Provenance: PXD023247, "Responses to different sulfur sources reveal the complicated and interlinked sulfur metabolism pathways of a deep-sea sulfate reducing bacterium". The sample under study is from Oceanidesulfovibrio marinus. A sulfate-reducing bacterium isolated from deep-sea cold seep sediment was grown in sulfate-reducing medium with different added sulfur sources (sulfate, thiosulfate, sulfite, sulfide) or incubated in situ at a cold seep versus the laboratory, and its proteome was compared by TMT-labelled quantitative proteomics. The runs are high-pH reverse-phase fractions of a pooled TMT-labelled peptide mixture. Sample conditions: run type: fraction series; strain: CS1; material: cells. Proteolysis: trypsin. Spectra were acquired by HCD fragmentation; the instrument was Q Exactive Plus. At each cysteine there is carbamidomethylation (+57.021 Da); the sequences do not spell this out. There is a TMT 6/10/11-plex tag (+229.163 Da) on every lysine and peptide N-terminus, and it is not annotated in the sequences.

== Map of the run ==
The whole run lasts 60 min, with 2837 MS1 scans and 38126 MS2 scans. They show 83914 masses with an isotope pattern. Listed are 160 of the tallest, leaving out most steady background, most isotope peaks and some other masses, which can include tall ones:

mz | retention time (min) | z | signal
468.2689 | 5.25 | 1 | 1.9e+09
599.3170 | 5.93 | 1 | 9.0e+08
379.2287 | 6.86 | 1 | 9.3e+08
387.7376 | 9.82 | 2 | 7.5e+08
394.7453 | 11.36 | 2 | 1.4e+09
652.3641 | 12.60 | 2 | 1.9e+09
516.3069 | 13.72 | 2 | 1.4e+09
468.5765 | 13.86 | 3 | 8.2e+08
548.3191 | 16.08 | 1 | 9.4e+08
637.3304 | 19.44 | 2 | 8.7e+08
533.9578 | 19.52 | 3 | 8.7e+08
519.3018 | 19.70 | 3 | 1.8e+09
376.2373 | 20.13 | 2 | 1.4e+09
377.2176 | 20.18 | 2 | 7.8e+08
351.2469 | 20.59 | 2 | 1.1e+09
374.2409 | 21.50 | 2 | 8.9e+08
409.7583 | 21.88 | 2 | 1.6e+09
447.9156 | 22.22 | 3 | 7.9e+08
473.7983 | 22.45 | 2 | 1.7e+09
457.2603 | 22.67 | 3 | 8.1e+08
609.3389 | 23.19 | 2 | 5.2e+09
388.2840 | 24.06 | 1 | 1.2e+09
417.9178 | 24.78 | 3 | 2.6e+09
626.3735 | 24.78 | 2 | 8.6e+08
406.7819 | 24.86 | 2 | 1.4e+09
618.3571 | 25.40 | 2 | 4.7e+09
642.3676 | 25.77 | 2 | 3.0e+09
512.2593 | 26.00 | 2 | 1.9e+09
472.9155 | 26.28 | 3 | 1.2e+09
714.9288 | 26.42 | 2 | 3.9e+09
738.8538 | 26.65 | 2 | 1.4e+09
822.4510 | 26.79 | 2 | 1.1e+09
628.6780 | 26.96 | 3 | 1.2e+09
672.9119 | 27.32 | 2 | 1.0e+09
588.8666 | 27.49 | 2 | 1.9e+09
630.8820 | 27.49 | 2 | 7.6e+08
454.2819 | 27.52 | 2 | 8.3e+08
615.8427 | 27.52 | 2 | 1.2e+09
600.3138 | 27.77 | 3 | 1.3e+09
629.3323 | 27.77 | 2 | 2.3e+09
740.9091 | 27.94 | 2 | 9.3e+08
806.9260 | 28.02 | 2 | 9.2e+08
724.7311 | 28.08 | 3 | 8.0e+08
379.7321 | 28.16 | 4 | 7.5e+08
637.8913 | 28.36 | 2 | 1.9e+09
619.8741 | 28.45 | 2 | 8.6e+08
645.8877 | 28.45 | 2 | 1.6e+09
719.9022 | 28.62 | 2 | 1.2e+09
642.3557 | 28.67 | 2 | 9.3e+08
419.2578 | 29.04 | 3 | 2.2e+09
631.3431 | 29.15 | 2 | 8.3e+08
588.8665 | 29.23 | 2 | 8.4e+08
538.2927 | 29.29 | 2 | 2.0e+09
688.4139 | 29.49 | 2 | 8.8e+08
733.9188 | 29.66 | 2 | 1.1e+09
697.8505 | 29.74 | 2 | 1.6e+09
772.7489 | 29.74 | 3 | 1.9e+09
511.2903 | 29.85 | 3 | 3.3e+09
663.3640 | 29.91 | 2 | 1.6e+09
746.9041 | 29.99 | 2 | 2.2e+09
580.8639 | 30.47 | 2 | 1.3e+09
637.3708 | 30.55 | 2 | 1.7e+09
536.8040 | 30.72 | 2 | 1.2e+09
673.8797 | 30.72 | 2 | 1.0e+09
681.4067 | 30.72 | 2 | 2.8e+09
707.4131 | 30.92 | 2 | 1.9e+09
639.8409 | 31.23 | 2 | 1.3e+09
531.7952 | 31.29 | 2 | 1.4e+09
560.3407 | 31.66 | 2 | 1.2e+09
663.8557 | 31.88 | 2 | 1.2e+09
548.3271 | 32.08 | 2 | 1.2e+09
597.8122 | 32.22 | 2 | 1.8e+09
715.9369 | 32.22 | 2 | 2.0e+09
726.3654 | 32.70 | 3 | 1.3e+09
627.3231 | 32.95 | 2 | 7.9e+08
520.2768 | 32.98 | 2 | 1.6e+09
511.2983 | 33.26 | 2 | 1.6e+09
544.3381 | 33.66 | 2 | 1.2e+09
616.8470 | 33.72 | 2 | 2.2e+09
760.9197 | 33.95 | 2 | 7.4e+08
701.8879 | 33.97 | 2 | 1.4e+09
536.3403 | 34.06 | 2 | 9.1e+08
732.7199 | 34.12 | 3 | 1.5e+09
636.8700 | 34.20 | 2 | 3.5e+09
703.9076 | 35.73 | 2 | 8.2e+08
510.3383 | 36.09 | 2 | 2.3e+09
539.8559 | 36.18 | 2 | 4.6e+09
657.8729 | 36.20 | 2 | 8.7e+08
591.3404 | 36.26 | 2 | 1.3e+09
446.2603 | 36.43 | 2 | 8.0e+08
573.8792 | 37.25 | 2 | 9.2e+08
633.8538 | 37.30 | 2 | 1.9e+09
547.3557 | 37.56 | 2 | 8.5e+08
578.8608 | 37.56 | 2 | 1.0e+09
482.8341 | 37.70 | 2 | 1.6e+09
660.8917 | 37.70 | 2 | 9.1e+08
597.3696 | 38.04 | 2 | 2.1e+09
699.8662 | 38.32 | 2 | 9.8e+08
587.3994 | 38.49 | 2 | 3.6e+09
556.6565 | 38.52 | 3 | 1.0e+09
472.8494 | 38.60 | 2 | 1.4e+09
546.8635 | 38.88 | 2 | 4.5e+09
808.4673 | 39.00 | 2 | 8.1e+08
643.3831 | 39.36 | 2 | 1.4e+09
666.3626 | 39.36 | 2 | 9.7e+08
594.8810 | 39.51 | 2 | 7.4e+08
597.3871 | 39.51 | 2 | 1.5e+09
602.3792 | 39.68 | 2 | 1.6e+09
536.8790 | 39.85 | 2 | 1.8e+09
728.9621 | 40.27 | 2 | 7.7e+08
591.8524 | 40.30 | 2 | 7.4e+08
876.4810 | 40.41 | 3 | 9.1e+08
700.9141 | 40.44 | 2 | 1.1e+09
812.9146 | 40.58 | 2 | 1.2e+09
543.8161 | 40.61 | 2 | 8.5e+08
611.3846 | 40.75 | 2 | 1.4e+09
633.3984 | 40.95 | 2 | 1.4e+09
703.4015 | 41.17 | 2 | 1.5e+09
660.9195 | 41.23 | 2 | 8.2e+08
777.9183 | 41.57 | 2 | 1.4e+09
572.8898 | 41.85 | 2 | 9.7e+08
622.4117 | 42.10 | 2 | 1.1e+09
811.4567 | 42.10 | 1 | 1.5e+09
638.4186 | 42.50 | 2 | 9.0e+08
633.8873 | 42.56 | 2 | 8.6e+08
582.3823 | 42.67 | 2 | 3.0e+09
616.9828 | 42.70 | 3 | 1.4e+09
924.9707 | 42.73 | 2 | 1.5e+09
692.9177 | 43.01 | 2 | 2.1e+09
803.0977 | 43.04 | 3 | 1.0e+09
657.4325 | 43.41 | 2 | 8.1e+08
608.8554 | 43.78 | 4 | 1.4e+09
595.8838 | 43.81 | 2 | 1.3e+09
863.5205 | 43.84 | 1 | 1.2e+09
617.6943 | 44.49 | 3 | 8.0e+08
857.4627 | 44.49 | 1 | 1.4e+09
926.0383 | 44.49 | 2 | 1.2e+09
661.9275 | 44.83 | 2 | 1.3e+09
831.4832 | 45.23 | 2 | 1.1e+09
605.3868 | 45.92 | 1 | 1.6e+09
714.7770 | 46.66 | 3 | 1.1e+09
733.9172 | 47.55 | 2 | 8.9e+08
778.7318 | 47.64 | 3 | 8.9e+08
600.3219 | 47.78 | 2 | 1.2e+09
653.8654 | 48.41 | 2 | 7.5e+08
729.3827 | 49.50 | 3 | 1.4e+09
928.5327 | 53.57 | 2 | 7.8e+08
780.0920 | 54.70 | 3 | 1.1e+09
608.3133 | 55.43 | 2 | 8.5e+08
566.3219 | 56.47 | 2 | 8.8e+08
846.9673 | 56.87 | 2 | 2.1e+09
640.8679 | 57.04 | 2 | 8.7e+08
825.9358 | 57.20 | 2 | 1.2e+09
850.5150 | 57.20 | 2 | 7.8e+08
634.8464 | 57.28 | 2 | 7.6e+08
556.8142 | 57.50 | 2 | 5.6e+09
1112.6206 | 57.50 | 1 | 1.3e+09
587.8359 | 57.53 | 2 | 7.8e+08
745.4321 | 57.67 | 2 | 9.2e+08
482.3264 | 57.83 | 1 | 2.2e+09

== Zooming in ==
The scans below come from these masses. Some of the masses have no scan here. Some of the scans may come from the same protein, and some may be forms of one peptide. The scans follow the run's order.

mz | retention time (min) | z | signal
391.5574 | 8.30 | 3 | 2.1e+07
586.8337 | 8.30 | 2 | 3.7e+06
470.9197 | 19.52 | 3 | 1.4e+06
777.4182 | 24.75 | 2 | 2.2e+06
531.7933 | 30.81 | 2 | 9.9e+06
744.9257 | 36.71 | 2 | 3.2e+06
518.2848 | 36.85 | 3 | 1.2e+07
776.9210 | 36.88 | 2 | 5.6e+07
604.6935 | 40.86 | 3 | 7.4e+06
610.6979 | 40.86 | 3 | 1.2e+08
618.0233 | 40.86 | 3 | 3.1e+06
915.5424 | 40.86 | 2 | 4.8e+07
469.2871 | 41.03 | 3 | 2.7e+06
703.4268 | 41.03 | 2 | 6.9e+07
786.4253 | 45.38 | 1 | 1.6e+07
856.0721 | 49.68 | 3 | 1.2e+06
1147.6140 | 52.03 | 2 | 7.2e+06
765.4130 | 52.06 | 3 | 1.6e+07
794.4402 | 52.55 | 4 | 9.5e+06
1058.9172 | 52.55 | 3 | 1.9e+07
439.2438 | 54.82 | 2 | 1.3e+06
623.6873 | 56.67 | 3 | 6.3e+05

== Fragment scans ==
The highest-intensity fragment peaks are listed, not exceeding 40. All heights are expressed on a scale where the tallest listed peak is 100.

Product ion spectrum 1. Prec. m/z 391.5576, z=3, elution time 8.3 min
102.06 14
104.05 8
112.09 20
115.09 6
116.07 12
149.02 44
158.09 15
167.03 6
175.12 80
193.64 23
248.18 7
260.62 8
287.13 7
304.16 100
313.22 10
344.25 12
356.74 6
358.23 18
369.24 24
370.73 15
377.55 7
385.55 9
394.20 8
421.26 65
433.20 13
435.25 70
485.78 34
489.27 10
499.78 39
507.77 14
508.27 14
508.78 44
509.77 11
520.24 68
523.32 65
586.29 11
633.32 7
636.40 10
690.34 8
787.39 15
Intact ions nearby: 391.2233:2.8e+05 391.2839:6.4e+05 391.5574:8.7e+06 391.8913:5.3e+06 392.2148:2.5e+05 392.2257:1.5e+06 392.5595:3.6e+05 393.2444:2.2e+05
Suggested sequence: RPGLSEER
Chance of being right: 0.99
Protein: HDOD domain-containing protein (E8L03_10705, A0ABX6NGG7)
Peak labels: 175.12 [y1], 304.16 [y2], 433.20 [y3], 520.24 [y4], 260.62 [y4^2], 633.32 [y5], 690.34 [y6], 787.39 [y7], 394.20 [y7^2], 193.64 [b1^2], 370.73 [b5^2], 435.25 [b6^2], 499.78 [b7^2], 158.09 [y1-NH3], 287.13 [y2-NH3], 523.32 [b3-NH3], 636.40 [b4-NH3], 385.55 [precursor-H2O^3], 102.06 [E immonium], 112.09 [R-NH3 immonium]

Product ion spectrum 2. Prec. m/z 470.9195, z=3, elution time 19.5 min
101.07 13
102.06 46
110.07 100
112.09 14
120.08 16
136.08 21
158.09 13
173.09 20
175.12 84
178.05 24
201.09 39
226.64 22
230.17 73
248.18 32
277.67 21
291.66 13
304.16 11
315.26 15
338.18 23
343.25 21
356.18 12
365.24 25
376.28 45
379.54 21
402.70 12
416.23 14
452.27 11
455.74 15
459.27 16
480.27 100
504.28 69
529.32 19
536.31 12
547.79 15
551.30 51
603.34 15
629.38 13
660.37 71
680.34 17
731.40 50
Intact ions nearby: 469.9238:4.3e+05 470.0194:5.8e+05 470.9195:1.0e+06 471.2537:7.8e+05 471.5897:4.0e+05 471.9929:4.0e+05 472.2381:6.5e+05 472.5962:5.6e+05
Suggested sequence: SYAEAGVSLER
Chance of being right: 0.99
Protein: Phosphoribosylformylglycinamidine cyclo-ligase (purM, A0A6P1ZDC3)
Peak labels: 175.12 [y1], 304.16 [y2], 504.28 [y4], 603.34 [y5], 660.37 [y6], 731.40 [y7], 480.27 [b2], 551.30 [b3], 680.34 [b4], 158.09 [y1-NH3], 452.27 [a2], 173.09 [internal AE-CO], 201.09 [internal AE], 102.06 [E immonium], 112.09 [R-NH3 immonium], 136.08 [Y immonium], 230.17 [cleaved tag]

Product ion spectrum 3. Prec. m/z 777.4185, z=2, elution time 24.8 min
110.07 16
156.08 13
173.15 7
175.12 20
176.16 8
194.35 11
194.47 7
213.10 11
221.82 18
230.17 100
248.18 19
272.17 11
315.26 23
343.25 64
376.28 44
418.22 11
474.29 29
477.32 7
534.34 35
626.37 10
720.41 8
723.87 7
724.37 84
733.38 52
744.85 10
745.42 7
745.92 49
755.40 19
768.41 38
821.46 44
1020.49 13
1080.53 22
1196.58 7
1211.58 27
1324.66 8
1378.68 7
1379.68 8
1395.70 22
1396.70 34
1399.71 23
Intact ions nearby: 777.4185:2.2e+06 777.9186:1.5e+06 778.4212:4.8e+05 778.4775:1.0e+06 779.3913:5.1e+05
Suggested sequence: LMGSDTGEGTK
Chance of being right: 0.99
Protein: DUF58 domain-containing protein (E8L03_00265, A0ABX6NA26)
Peak labels: 376.28 [y1], 477.32 [y2], 534.34 [y3], 720.41 [y5], 821.46 [y6], 1080.53 [y9], 1211.58 [y10], 343.25 [b1], 474.29 [b2], 733.38 [b5], 1020.49 [b8], 315.26 [a1], 768.41 [precursor-H2O^2], 230.17 [cleaved tag]

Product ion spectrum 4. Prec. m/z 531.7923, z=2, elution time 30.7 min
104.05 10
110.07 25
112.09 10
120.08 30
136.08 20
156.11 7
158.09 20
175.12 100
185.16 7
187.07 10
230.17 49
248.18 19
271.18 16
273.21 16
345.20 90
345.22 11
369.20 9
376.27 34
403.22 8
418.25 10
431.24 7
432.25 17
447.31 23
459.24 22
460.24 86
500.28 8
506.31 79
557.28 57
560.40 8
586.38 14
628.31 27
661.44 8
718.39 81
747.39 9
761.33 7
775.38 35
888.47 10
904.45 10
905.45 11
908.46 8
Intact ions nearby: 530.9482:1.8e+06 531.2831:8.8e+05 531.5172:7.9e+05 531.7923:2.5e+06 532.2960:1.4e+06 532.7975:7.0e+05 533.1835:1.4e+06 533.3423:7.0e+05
Suggested sequence: DPDAFLR
Chance of being right: 0.98
Protein: PLP-dependent aminotransferase family protein (DQK91_17425, A0A6P1ZC54)
Peak labels: 175.12 [y1], 506.31 [y4], 718.39 [y6], 345.20 [b1], 557.28 [b3], 628.31 [b4], 775.38 [b5], 888.47 [b6], 158.09 [y1-NH3], 271.18 [y2-NH3], 418.25 [y3-NH3], 747.39 [a5], 187.07 [internal DA], 112.09 [R-NH3 immonium], 120.08 [F immonium], 230.17 [cleaved tag]

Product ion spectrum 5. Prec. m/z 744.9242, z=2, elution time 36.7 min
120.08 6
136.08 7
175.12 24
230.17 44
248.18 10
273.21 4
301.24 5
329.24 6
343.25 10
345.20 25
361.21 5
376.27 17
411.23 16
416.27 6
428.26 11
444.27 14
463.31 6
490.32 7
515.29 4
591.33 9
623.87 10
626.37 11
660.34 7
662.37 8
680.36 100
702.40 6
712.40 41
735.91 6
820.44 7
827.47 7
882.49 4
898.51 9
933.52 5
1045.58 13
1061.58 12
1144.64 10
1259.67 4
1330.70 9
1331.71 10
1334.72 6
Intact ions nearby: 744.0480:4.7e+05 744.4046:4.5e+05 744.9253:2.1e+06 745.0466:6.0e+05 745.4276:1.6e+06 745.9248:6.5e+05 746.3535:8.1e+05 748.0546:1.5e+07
Suggested sequence: DVFAGTLQPGVR
Chance of being right: 0.99
Protein: PLP-dependent aminotransferase family protein (DQK91_17425, A0A6P1ZC54)
Peak labels: 175.12 [y1], 428.26 [y4], 827.47 [y8], 898.51 [y9], 1045.58 [y10], 1144.64 [y11], 345.20 [b1], 444.27 [b2], 591.33 [b3], 662.37 [b4], 820.44 [b6], 933.52 [b7], 1061.58 [b8], 411.23 [y4-NH3], 416.27 [a2], 735.91 [precursor-H2O^2], 120.08 [F immonium], 230.17 [cleaved tag]

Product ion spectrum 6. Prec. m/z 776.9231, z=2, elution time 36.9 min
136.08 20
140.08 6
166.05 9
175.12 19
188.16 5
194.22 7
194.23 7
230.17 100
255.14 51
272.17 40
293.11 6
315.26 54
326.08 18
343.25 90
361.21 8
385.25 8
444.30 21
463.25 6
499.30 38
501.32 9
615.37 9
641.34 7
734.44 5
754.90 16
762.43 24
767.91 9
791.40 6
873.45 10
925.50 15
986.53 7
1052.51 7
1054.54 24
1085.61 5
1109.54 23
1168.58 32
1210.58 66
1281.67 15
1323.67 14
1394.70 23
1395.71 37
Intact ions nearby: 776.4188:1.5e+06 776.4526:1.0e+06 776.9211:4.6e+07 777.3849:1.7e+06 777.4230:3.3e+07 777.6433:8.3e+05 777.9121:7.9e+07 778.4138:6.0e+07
Suggested sequence: ITGGGFYENIPR
Chance of being right: 0.99
Protein: Phosphoribosylformylglycinamidine cyclo-ligase (purM, A0A6P1ZDC3)
Peak labels: 175.12 [y1], 272.17 [y2], 385.25 [y3], 499.30 [y4], 791.40 [y6], 1052.51 [y9], 1109.54 [y10], 1210.58 [y11], 343.25 [b1], 444.30 [b2], 501.32 [b3], 615.37 [b5], 762.43 [b6], 925.50 [b7], 1054.54 [b8], 1168.58 [b9], 1281.67 [b10], 255.14 [y2-NH3], 315.26 [a1], 734.44 [a6], 767.91 [precursor-H2O^2], 293.11 [internal YE], 136.08 [Y immonium], 230.17 [cleaved tag]

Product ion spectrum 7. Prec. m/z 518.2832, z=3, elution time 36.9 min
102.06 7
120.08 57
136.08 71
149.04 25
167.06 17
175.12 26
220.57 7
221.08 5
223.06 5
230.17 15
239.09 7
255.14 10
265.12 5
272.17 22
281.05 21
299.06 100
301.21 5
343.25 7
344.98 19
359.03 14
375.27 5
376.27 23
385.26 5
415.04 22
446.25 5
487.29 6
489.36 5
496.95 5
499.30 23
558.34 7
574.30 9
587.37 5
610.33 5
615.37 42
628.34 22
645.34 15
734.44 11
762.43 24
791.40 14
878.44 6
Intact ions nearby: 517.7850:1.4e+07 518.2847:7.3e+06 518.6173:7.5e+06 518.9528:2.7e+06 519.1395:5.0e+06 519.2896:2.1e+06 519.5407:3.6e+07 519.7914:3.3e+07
Same neutral mass as scan 6, in a different charge state and at about the same time. Shared peaks include that scan's b1, b5, b6, y1, y2, y3, y4 and y6.
Suggested sequence: ITGGGFYENIPR
Chance of being right: 0.99
Protein: Phosphoribosylformylglycinamidine cyclo-ligase (purM, A0A6P1ZDC3)
Peak labels: 175.12 [y1], 272.17 [y2], 385.26 [y3], 499.30 [y4], 628.34 [y5], 791.40 [y6], 343.25 [b1], 558.34 [b4], 615.37 [b5], 762.43 [b6], 255.14 [y2-NH3], 610.33 [y5-H2O], 587.37 [a5], 734.44 [a6], 102.06 [E immonium], 120.08 [F immonium], 136.08 [Y immonium], 230.17 [cleaved tag]

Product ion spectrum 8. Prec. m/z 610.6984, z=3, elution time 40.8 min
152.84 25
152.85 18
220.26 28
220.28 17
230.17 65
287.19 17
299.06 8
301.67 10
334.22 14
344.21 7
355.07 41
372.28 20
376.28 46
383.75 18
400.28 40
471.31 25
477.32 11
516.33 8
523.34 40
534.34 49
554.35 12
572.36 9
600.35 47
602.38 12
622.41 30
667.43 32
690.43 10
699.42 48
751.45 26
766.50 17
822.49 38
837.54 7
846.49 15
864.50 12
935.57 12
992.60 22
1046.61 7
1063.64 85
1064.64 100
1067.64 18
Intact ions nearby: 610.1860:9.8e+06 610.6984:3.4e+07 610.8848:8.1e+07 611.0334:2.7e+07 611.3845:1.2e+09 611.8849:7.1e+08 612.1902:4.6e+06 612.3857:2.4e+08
Suggested sequence: NPLLVASTDGVGTK
Chance of being right: 0.99
Protein: Phosphoribosylformylglycinamidine cyclo-ligase (purM, A0A6P1ZDC3)
Peak labels: 376.28 [y1], 477.32 [y2], 534.34 [y3], 690.43 [y5], 344.21 [b1], 554.35 [b3], 667.43 [b4], 766.50 [b5], 837.54 [b6], 516.33 [y3-H2O], 230.17 [cleaved tag]
Further peaks fit a co-eluting peptide: GLAEVFK/2 at m/z 611.38, with 400.28 [b2], 471.31 [b3], 523.34 [y2], 600.35 [b4], 622.41 [y3], 699.42 [b5], 751.45 [y4], 822.49 [y5], 846.49 [b6], 935.57 [y6]

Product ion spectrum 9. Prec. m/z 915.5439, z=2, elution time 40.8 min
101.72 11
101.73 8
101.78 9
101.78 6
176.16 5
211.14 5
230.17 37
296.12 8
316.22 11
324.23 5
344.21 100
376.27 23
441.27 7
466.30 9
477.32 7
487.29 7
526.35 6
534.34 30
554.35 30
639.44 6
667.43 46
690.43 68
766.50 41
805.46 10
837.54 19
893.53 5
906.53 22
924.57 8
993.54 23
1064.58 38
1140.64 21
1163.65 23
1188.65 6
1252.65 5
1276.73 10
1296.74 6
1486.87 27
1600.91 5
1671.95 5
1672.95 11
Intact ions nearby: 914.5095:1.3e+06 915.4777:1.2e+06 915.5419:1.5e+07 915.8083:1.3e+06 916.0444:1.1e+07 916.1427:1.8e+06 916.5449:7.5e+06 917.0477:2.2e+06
The same neutral mass as scan 8, at another charge and at about the same time. The peaks in common include that scan's b3, b4, b5, b6, y1, y2, y3 and y5.
Suggested sequence: NPLLVASTDGVGTK
Chance of being right: 0.99
Protein: Phosphoribosylformylglycinamidine cyclo-ligase (purM, A0A6P1ZDC3)
Peak labels: 376.27 [y1], 477.32 [y2], 534.34 [y3], 690.43 [y5], 805.46 [y6], 993.54 [y8], 1064.58 [y9], 1163.65 [y10], 1276.73 [y11], 1486.87 [y13], 344.21 [b1], 441.27 [b2], 554.35 [b3], 667.43 [b4], 766.50 [b5], 837.54 [b6], 924.57 [b7], 1140.64 [b9], 1296.74 [b11], 316.22 [a1], 526.35 [a3], 639.44 [a4], 906.53 [precursor-H2O^2], 211.14 [internal PL], 324.23 [internal PLL], 230.17 [cleaved tag]

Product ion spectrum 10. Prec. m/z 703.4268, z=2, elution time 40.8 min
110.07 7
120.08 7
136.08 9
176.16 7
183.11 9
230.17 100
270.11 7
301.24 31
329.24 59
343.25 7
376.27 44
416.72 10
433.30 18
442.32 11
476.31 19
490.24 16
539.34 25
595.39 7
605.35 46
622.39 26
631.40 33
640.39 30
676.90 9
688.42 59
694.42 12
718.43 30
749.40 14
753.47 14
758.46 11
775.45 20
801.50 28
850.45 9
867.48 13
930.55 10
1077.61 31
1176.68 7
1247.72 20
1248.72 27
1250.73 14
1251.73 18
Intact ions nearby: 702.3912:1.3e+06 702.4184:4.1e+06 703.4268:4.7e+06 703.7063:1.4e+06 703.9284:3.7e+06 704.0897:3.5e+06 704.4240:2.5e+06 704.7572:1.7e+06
Suggested sequence: VFELGPTGK
Chance of being right: 0.99
Protein: 4Fe-4S dicluster domain-containing protein (DQK91_11450, A0A6P1ZG79)
Peak labels: 376.27 [y1], 433.30 [y2], 631.40 [y4], 688.42 [y5], 801.50 [y6], 930.55 [y7], 1077.61 [y8], 329.24 [b1], 476.31 [b2], 605.35 [b3], 718.43 [b4], 775.45 [b5], 301.24 [a1], 694.42 [precursor-H2O^2], 120.08 [F immonium], 230.17 [cleaved tag]

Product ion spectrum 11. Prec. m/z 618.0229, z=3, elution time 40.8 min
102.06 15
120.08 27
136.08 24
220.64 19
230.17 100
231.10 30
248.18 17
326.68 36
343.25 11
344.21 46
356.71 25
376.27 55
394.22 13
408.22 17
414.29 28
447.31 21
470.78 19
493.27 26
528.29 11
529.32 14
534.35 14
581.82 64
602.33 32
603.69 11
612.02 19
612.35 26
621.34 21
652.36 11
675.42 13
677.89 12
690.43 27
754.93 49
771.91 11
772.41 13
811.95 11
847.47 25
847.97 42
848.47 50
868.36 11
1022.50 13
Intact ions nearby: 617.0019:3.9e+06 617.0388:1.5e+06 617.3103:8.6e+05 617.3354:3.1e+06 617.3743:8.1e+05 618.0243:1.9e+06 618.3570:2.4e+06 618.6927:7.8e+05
Suggested sequence: NPLLVASTDGVGTK with a sodium ion in place of a proton (+21.982 Da); the site is not settled
Chance of being right: 0.25
Protein: Phosphoribosylformylglycinamidine cyclo-ligase (purM, A0A6P1ZDC3), if the peptide is right
Peak labels: 376.27 [y1], 534.35 [y3], 690.43 [y5], 754.93 [y13^2], 344.21 [b1], 612.02 [precursor-H2O^3], 230.17 [cleaved tag], 612.35 [precursor-H2O^3 M+1]

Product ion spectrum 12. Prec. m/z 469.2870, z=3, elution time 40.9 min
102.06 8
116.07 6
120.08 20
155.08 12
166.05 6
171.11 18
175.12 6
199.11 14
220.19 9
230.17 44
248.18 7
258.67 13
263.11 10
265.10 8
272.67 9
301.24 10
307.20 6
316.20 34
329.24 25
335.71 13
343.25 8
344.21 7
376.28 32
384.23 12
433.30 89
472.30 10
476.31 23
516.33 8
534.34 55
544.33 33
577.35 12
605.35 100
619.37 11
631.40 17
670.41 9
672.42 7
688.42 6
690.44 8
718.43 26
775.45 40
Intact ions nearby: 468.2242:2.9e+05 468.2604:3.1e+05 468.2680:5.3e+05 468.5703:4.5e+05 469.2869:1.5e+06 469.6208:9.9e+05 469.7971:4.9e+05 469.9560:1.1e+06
Same neutral mass as scan 10, at another charge and at about the same time. Shared peaks include that scan's b2, b3, b4, b5, y1, y2, y4 and y5.
Suggested sequence: VFELGPTGK
Chance of being right: 0.99
Protein: 4Fe-4S dicluster domain-containing protein (DQK91_11450, A0A6P1ZG79)
Peak labels: 376.28 [y1], 433.30 [y2], 534.34 [y3], 631.40 [y4], 316.20 [y4^2], 688.42 [y5], 329.24 [b1], 476.31 [b2], 605.35 [b3], 718.43 [b4], 775.45 [b5], 516.33 [y3-H2O], 258.67 [y3-H2O^2], 307.20 [y4-H2O^2], 670.41 [y5-H2O], 335.71 [y5-H2O^2], 301.24 [a1], 577.35 [a3], 690.44 [a4], 155.08 [internal GP], 171.11 [internal LG], 199.11 [internal PT], 102.06 [E immonium], 120.08 [F immonium], 230.17 [cleaved tag]

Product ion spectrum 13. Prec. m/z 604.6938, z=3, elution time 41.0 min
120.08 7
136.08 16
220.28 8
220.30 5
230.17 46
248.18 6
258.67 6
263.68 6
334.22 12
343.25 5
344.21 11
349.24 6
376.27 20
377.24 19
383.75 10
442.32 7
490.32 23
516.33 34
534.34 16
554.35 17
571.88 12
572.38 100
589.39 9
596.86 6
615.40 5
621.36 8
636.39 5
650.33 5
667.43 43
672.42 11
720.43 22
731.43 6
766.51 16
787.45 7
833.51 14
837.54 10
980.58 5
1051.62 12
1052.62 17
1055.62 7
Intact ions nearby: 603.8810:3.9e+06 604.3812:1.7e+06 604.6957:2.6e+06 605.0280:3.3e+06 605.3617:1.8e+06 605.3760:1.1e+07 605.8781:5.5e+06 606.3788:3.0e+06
Compared with scan 9, the neutral mass is about 18.01 Da lighter. Shared peaks include scan 9's b1, b3, b4, b5, b6 and y1. Moved by the same mass: that scan's y3 to 516.33, y5 to 672.42, y6 to 787.45.
Suggested sequence: NPLLVASTDGVGT(-18.01)K
Chance of being right: 0.75
Protein: Phosphoribosylformylglycinamidine cyclo-ligase (purM, A0A6P1ZDC3), if the peptide is right
Peak labels: 376.27 [y1], 516.33 [y3], 258.67 [y3^2], 615.40 [y4], 672.42 [y5], 787.45 [y6], 344.21 [b1], 554.35 [b3], 667.43 [b4], 766.51 [b5], 837.54 [b6], 230.17 [cleaved tag]

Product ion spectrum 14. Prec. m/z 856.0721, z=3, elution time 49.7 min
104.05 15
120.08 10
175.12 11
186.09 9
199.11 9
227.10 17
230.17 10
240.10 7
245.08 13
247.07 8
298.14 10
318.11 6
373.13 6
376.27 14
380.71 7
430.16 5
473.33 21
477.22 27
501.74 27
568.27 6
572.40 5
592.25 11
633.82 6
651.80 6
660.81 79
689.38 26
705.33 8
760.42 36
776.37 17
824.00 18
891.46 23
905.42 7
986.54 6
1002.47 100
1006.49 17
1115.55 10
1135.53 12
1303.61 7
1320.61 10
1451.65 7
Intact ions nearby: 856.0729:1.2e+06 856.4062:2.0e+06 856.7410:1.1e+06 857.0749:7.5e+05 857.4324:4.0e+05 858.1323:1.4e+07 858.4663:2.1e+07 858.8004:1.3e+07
Suggested sequence: LCSVAMDEQGMLPEALDAACR
Chance of being right: 0.99
Protein: PLP-dependent aminotransferase family protein (DQK91_17425, A0A6P1ZC54)
Peak labels: 175.12 [y1], 477.22 [y4], 592.25 [y5], 705.33 [y6], 776.37 [y7], 905.42 [y8], 1002.47 [y9], 501.74 [y9^2], 1115.55 [y10], 1303.61 [y12], 689.38 [b4], 760.42 [b5], 891.46 [b6], 1006.49 [b7], 1135.53 [b8], 1320.61 [b10], 1451.65 [b11], 186.09 [internal QG], 199.11 [internal PE-CO], 227.10 [internal PE], 245.08 [internal DE], 247.07 [internal MD], 298.14 [internal PEA], 318.11 [internal AMD], 373.13 [internal DEQ], 430.16 [internal DEQG], 104.05 [M immonium], 230.17 [cleaved tag]

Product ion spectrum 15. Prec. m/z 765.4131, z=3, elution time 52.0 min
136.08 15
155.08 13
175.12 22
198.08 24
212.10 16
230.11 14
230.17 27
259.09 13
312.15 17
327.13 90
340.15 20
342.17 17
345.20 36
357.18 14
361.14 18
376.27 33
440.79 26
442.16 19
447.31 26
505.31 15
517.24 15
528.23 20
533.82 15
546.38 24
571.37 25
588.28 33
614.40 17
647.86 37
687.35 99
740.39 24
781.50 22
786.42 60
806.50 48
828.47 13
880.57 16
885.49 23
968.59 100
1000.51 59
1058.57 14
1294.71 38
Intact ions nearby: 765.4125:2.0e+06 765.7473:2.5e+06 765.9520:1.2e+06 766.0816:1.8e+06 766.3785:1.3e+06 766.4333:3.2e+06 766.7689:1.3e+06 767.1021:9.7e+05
Suggested sequence: N(+0.98)GDAVVVDPGGDPSAVLNVLR
Chance of being right: 0.99
Protein: MBL fold metallo-hydrolase (E8L03_16540, A0ABX6NL28)
Peak labels: 175.12 [y1], 614.40 [y5], 968.59 [y9], 1294.71 [y13], 647.86 [y13^2], 345.20 [b1], 517.24 [b3], 588.28 [b4], 687.35 [b5], 786.42 [b6], 885.49 [b7], 1000.51 [b8], 155.08 [internal PG], 212.10 [internal PGG], 312.15 [internal VDP], 327.13 [internal DPGG], 230.17 [cleaved tag]

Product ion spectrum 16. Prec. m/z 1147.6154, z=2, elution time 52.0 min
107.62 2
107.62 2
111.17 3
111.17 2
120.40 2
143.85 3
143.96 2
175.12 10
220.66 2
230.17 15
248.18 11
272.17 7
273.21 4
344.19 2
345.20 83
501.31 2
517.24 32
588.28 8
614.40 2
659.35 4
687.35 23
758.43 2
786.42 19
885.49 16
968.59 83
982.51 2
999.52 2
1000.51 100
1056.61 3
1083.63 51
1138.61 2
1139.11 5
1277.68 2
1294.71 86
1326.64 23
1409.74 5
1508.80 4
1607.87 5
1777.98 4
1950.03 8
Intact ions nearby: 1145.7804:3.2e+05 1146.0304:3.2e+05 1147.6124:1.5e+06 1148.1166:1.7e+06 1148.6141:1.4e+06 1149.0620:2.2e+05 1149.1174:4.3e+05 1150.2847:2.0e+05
The same neutral mass as scan 15, in a different charge state and at about the same time. Shared peaks include that scan's b5, b6, b7, b8, y1, y5, y9 and y13.
Suggested sequence: N(+0.98)GDAVVVDPGGDPSAVLNVLR
Chance of being right: 0.99
Protein: MBL fold metallo-hydrolase (E8L03_16540, A0ABX6NL28)
Peak labels: 175.12 [y1], 501.31 [y4], 614.40 [y5], 968.59 [y9], 1294.71 [y13], 1409.74 [y14], 1508.80 [y15], 1607.87 [y16], 1777.98 [y18], 1950.03 [y20], 345.20 [b1], 517.24 [b3], 588.28 [b4], 687.35 [b5], 786.42 [b6], 885.49 [b7], 1000.51 [b8], 1326.64 [b12], 1277.68 [y13-NH3], 982.51 [b8-H2O], 659.35 [a5], 758.43 [a6], 1138.61 [precursor-H2O^2], 1139.11 [precursor-NH3^2], 230.17 [cleaved tag]

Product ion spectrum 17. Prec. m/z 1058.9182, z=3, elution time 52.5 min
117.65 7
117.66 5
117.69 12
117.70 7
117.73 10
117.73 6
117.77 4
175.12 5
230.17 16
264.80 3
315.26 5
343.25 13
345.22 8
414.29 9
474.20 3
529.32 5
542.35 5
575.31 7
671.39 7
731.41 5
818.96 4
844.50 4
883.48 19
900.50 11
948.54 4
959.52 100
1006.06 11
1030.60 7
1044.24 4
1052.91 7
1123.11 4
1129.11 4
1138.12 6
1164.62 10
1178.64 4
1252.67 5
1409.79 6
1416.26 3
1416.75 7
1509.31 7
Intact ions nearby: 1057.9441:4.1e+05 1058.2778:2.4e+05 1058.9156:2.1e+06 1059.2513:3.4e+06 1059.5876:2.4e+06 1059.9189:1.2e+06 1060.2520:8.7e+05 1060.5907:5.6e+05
Suggested sequence: LAQETGAPILADEKDAYLLETELGR
Chance of being right: 0.99
Protein: MBL fold metallo-hydrolase (E8L03_16540, A0ABX6NL28)
Peak labels: 175.12 [y1], 345.22 [y3], 575.31 [y5], 1164.62 [y10], 818.96 [y12^2], 883.48 [y13^2], 1138.12 [y18^2], 1252.67 [y21^2], 1416.75 [y24^2], 343.25 [b1], 414.29 [b2], 542.35 [b3], 671.39 [b4], 900.50 [b7], 1409.79 [b12], 948.54 [b14^2], 1006.06 [b15^2], 1123.11 [b17^2], 1129.11 [y18-H2O^2], 315.26 [a1], 1052.91 [precursor-H2O^3], 230.17 [cleaved tag]

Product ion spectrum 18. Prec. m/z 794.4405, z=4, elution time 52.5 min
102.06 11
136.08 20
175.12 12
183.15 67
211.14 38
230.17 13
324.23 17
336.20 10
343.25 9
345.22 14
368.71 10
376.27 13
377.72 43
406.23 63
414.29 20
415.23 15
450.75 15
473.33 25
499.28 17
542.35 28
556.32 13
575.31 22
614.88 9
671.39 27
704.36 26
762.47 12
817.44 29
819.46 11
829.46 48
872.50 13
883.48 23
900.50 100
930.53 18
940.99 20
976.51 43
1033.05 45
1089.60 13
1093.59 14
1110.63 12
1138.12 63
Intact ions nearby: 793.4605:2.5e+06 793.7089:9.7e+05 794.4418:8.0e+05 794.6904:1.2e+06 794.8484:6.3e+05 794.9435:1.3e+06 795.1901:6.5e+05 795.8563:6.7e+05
Same neutral mass as scan 17, at another charge and at about the same time. Recurring here: scan 17's b3, b4, b7, y1, y3, y5, y13^2 and y18^2.
Suggested sequence: LAQETGAPILADEKDAYLLETELGR
Chance of being right: 0.99
Protein: MBL fold metallo-hydrolase (E8L03_16540, A0ABX6NL28)
Peak labels: 175.12 [y1], 345.22 [y3], 575.31 [y5], 704.36 [y6], 817.44 [y7], 930.53 [y8], 1093.59 [y9], 883.48 [y13^2], 940.99 [y14^2], 976.51 [y15^2], 1033.05 [y16^2], 1089.60 [y17^2], 1138.12 [y18^2], 343.25 [b1], 414.29 [b2], 542.35 [b3], 671.39 [b4], 829.46 [b6], 900.50 [b7], 1110.63 [b9], 872.50 [a7], 183.15 [internal PI-CO], 211.14 [internal PI], 324.23 [internal PIL], 102.06 [E immonium], 136.08 [Y immonium], 230.17 [cleaved tag]

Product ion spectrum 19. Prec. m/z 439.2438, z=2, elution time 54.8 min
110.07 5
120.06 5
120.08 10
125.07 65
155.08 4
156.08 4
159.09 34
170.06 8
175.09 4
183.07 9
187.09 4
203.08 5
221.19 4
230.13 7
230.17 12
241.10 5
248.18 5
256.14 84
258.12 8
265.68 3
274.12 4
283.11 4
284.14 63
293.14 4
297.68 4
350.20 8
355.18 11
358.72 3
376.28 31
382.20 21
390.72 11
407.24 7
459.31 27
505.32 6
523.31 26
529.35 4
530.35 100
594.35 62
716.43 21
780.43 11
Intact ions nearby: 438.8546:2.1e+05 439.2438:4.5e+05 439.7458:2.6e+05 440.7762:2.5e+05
Suggested sequence: unassigned

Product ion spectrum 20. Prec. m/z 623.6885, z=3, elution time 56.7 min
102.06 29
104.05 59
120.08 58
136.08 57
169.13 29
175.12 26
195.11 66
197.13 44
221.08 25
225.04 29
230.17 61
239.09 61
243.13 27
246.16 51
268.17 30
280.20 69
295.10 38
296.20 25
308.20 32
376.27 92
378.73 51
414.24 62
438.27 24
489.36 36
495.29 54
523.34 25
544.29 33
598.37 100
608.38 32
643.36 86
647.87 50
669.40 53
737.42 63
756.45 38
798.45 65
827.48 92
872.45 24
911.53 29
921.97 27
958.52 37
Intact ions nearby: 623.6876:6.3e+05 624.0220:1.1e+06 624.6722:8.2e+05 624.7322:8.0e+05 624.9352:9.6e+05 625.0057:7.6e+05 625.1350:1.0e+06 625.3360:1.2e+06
Suggested sequence: AENVLAMLEAPAVVGR
Chance of being right: 0.99
Protein: DUF58 domain-containing protein (E8L03_00265, A0ABX6NA26)
Peak labels: 175.12 [y1], 598.37 [y6], 669.40 [y7], 798.45 [y8], 911.53 [y9], 544.29 [b3], 643.36 [b4], 756.45 [b5], 827.48 [b6], 958.52 [b7], 268.17 [internal PAV], 102.06 [E immonium], 104.05 [M immonium], 230.17 [cleaved tag]

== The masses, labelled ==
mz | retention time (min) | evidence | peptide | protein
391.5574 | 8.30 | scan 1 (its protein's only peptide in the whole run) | RPGLSEER | HDOD domain-containing protein (A0ABX6NGG7) (rests on one peptide)
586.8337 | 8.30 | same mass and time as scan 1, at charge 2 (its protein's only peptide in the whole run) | RPGLSEER | HDOD domain-containing protein (A0ABX6NGG7) (rests on one peptide)
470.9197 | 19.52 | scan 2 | SYAEAGVSLER | purM
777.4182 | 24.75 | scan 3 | LMGSDTGEGTK | DUF58 domain-containing protein (A0ABX6NA26)
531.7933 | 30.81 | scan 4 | DPDAFLR | PLP-dependent aminotransferase family protein (A0A6P1ZC54)
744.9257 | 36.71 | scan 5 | DVFAGTLQPGVR | PLP-dependent aminotransferase family protein (A0A6P1ZC54)
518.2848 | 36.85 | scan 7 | ITGGGFYENIPR | purM
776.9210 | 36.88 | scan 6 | ITGGGFYENIPR | purM
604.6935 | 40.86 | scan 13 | NPLLVASTDGVGT(-18.01)K (uncertain) | purM, if the peptide is right
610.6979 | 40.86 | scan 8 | NPLLVASTDGVGTK | purM
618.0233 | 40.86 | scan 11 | NPLLVASTDGVGTK and a sodium ion in place of a proton (+21.982 Da), position not fixed by the fragments (only a guess) | purM, if the peptide is right
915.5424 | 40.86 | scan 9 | NPLLVASTDGVGTK | purM
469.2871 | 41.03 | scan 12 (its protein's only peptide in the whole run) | VFELGPTGK | 4Fe-4S dicluster domain-containing protein (A0A6P1ZG79) (rests on one peptide)
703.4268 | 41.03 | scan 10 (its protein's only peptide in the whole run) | VFELGPTGK | 4Fe-4S dicluster domain-containing protein (A0A6P1ZG79) (rests on one peptide)
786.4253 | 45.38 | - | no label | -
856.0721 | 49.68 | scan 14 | LCSVAMDEQGMLPEALDAACR | PLP-dependent aminotransferase family protein (A0A6P1ZC54)
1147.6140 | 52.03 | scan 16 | N(+0.98)GDAVVVDPGGDPSAVLNVLR | MBL fold metallo-hydrolase (A0ABX6NL28)
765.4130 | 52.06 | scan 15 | N(+0.98)GDAVVVDPGGDPSAVLNVLR | MBL fold metallo-hydrolase (A0ABX6NL28)
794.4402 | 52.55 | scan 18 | LAQETGAPILADEKDAYLLETELGR | MBL fold metallo-hydrolase (A0ABX6NL28)
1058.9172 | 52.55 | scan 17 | LAQETGAPILADEKDAYLLETELGR | MBL fold metallo-hydrolase (A0ABX6NL28)
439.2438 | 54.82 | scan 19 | no label | -
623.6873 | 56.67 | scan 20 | AENVLAMLEAPAVVGR | DUF58 domain-containing protein (A0ABX6NA26)

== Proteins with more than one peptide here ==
- Scans 2, 6, 7, 8 and 9: 3 peptides of Phosphoribosylformylglycinamidine cyclo-ligase (purM, A0A6P1ZDC3). These scans cover residues 7-17, 57-70 and 249-260 of its 352 residues. Scans 11 and 13 may belong here too.
- Scans 3 and 20: 2 peptides of DUF58 domain-containing protein (E8L03_00265, A0ABX6NA26). These scans cover residues 46-61 and 245-255 of its 439 residues.
- Scans 4, 5 and 14: 3 peptides of PLP-dependent aminotransferase family protein (DQK91_17425, A0A6P1ZC54). These scans cover residues 26-37, 126-132 and 207-227 of its 454 residues.
- Scans 15, 16, 17 and 18: 2 peptides of MBL fold metallo-hydrolase (E8L03_16540, A0ABX6NL28). These scans cover residues 21-41 and 66-90 of its 208 residues.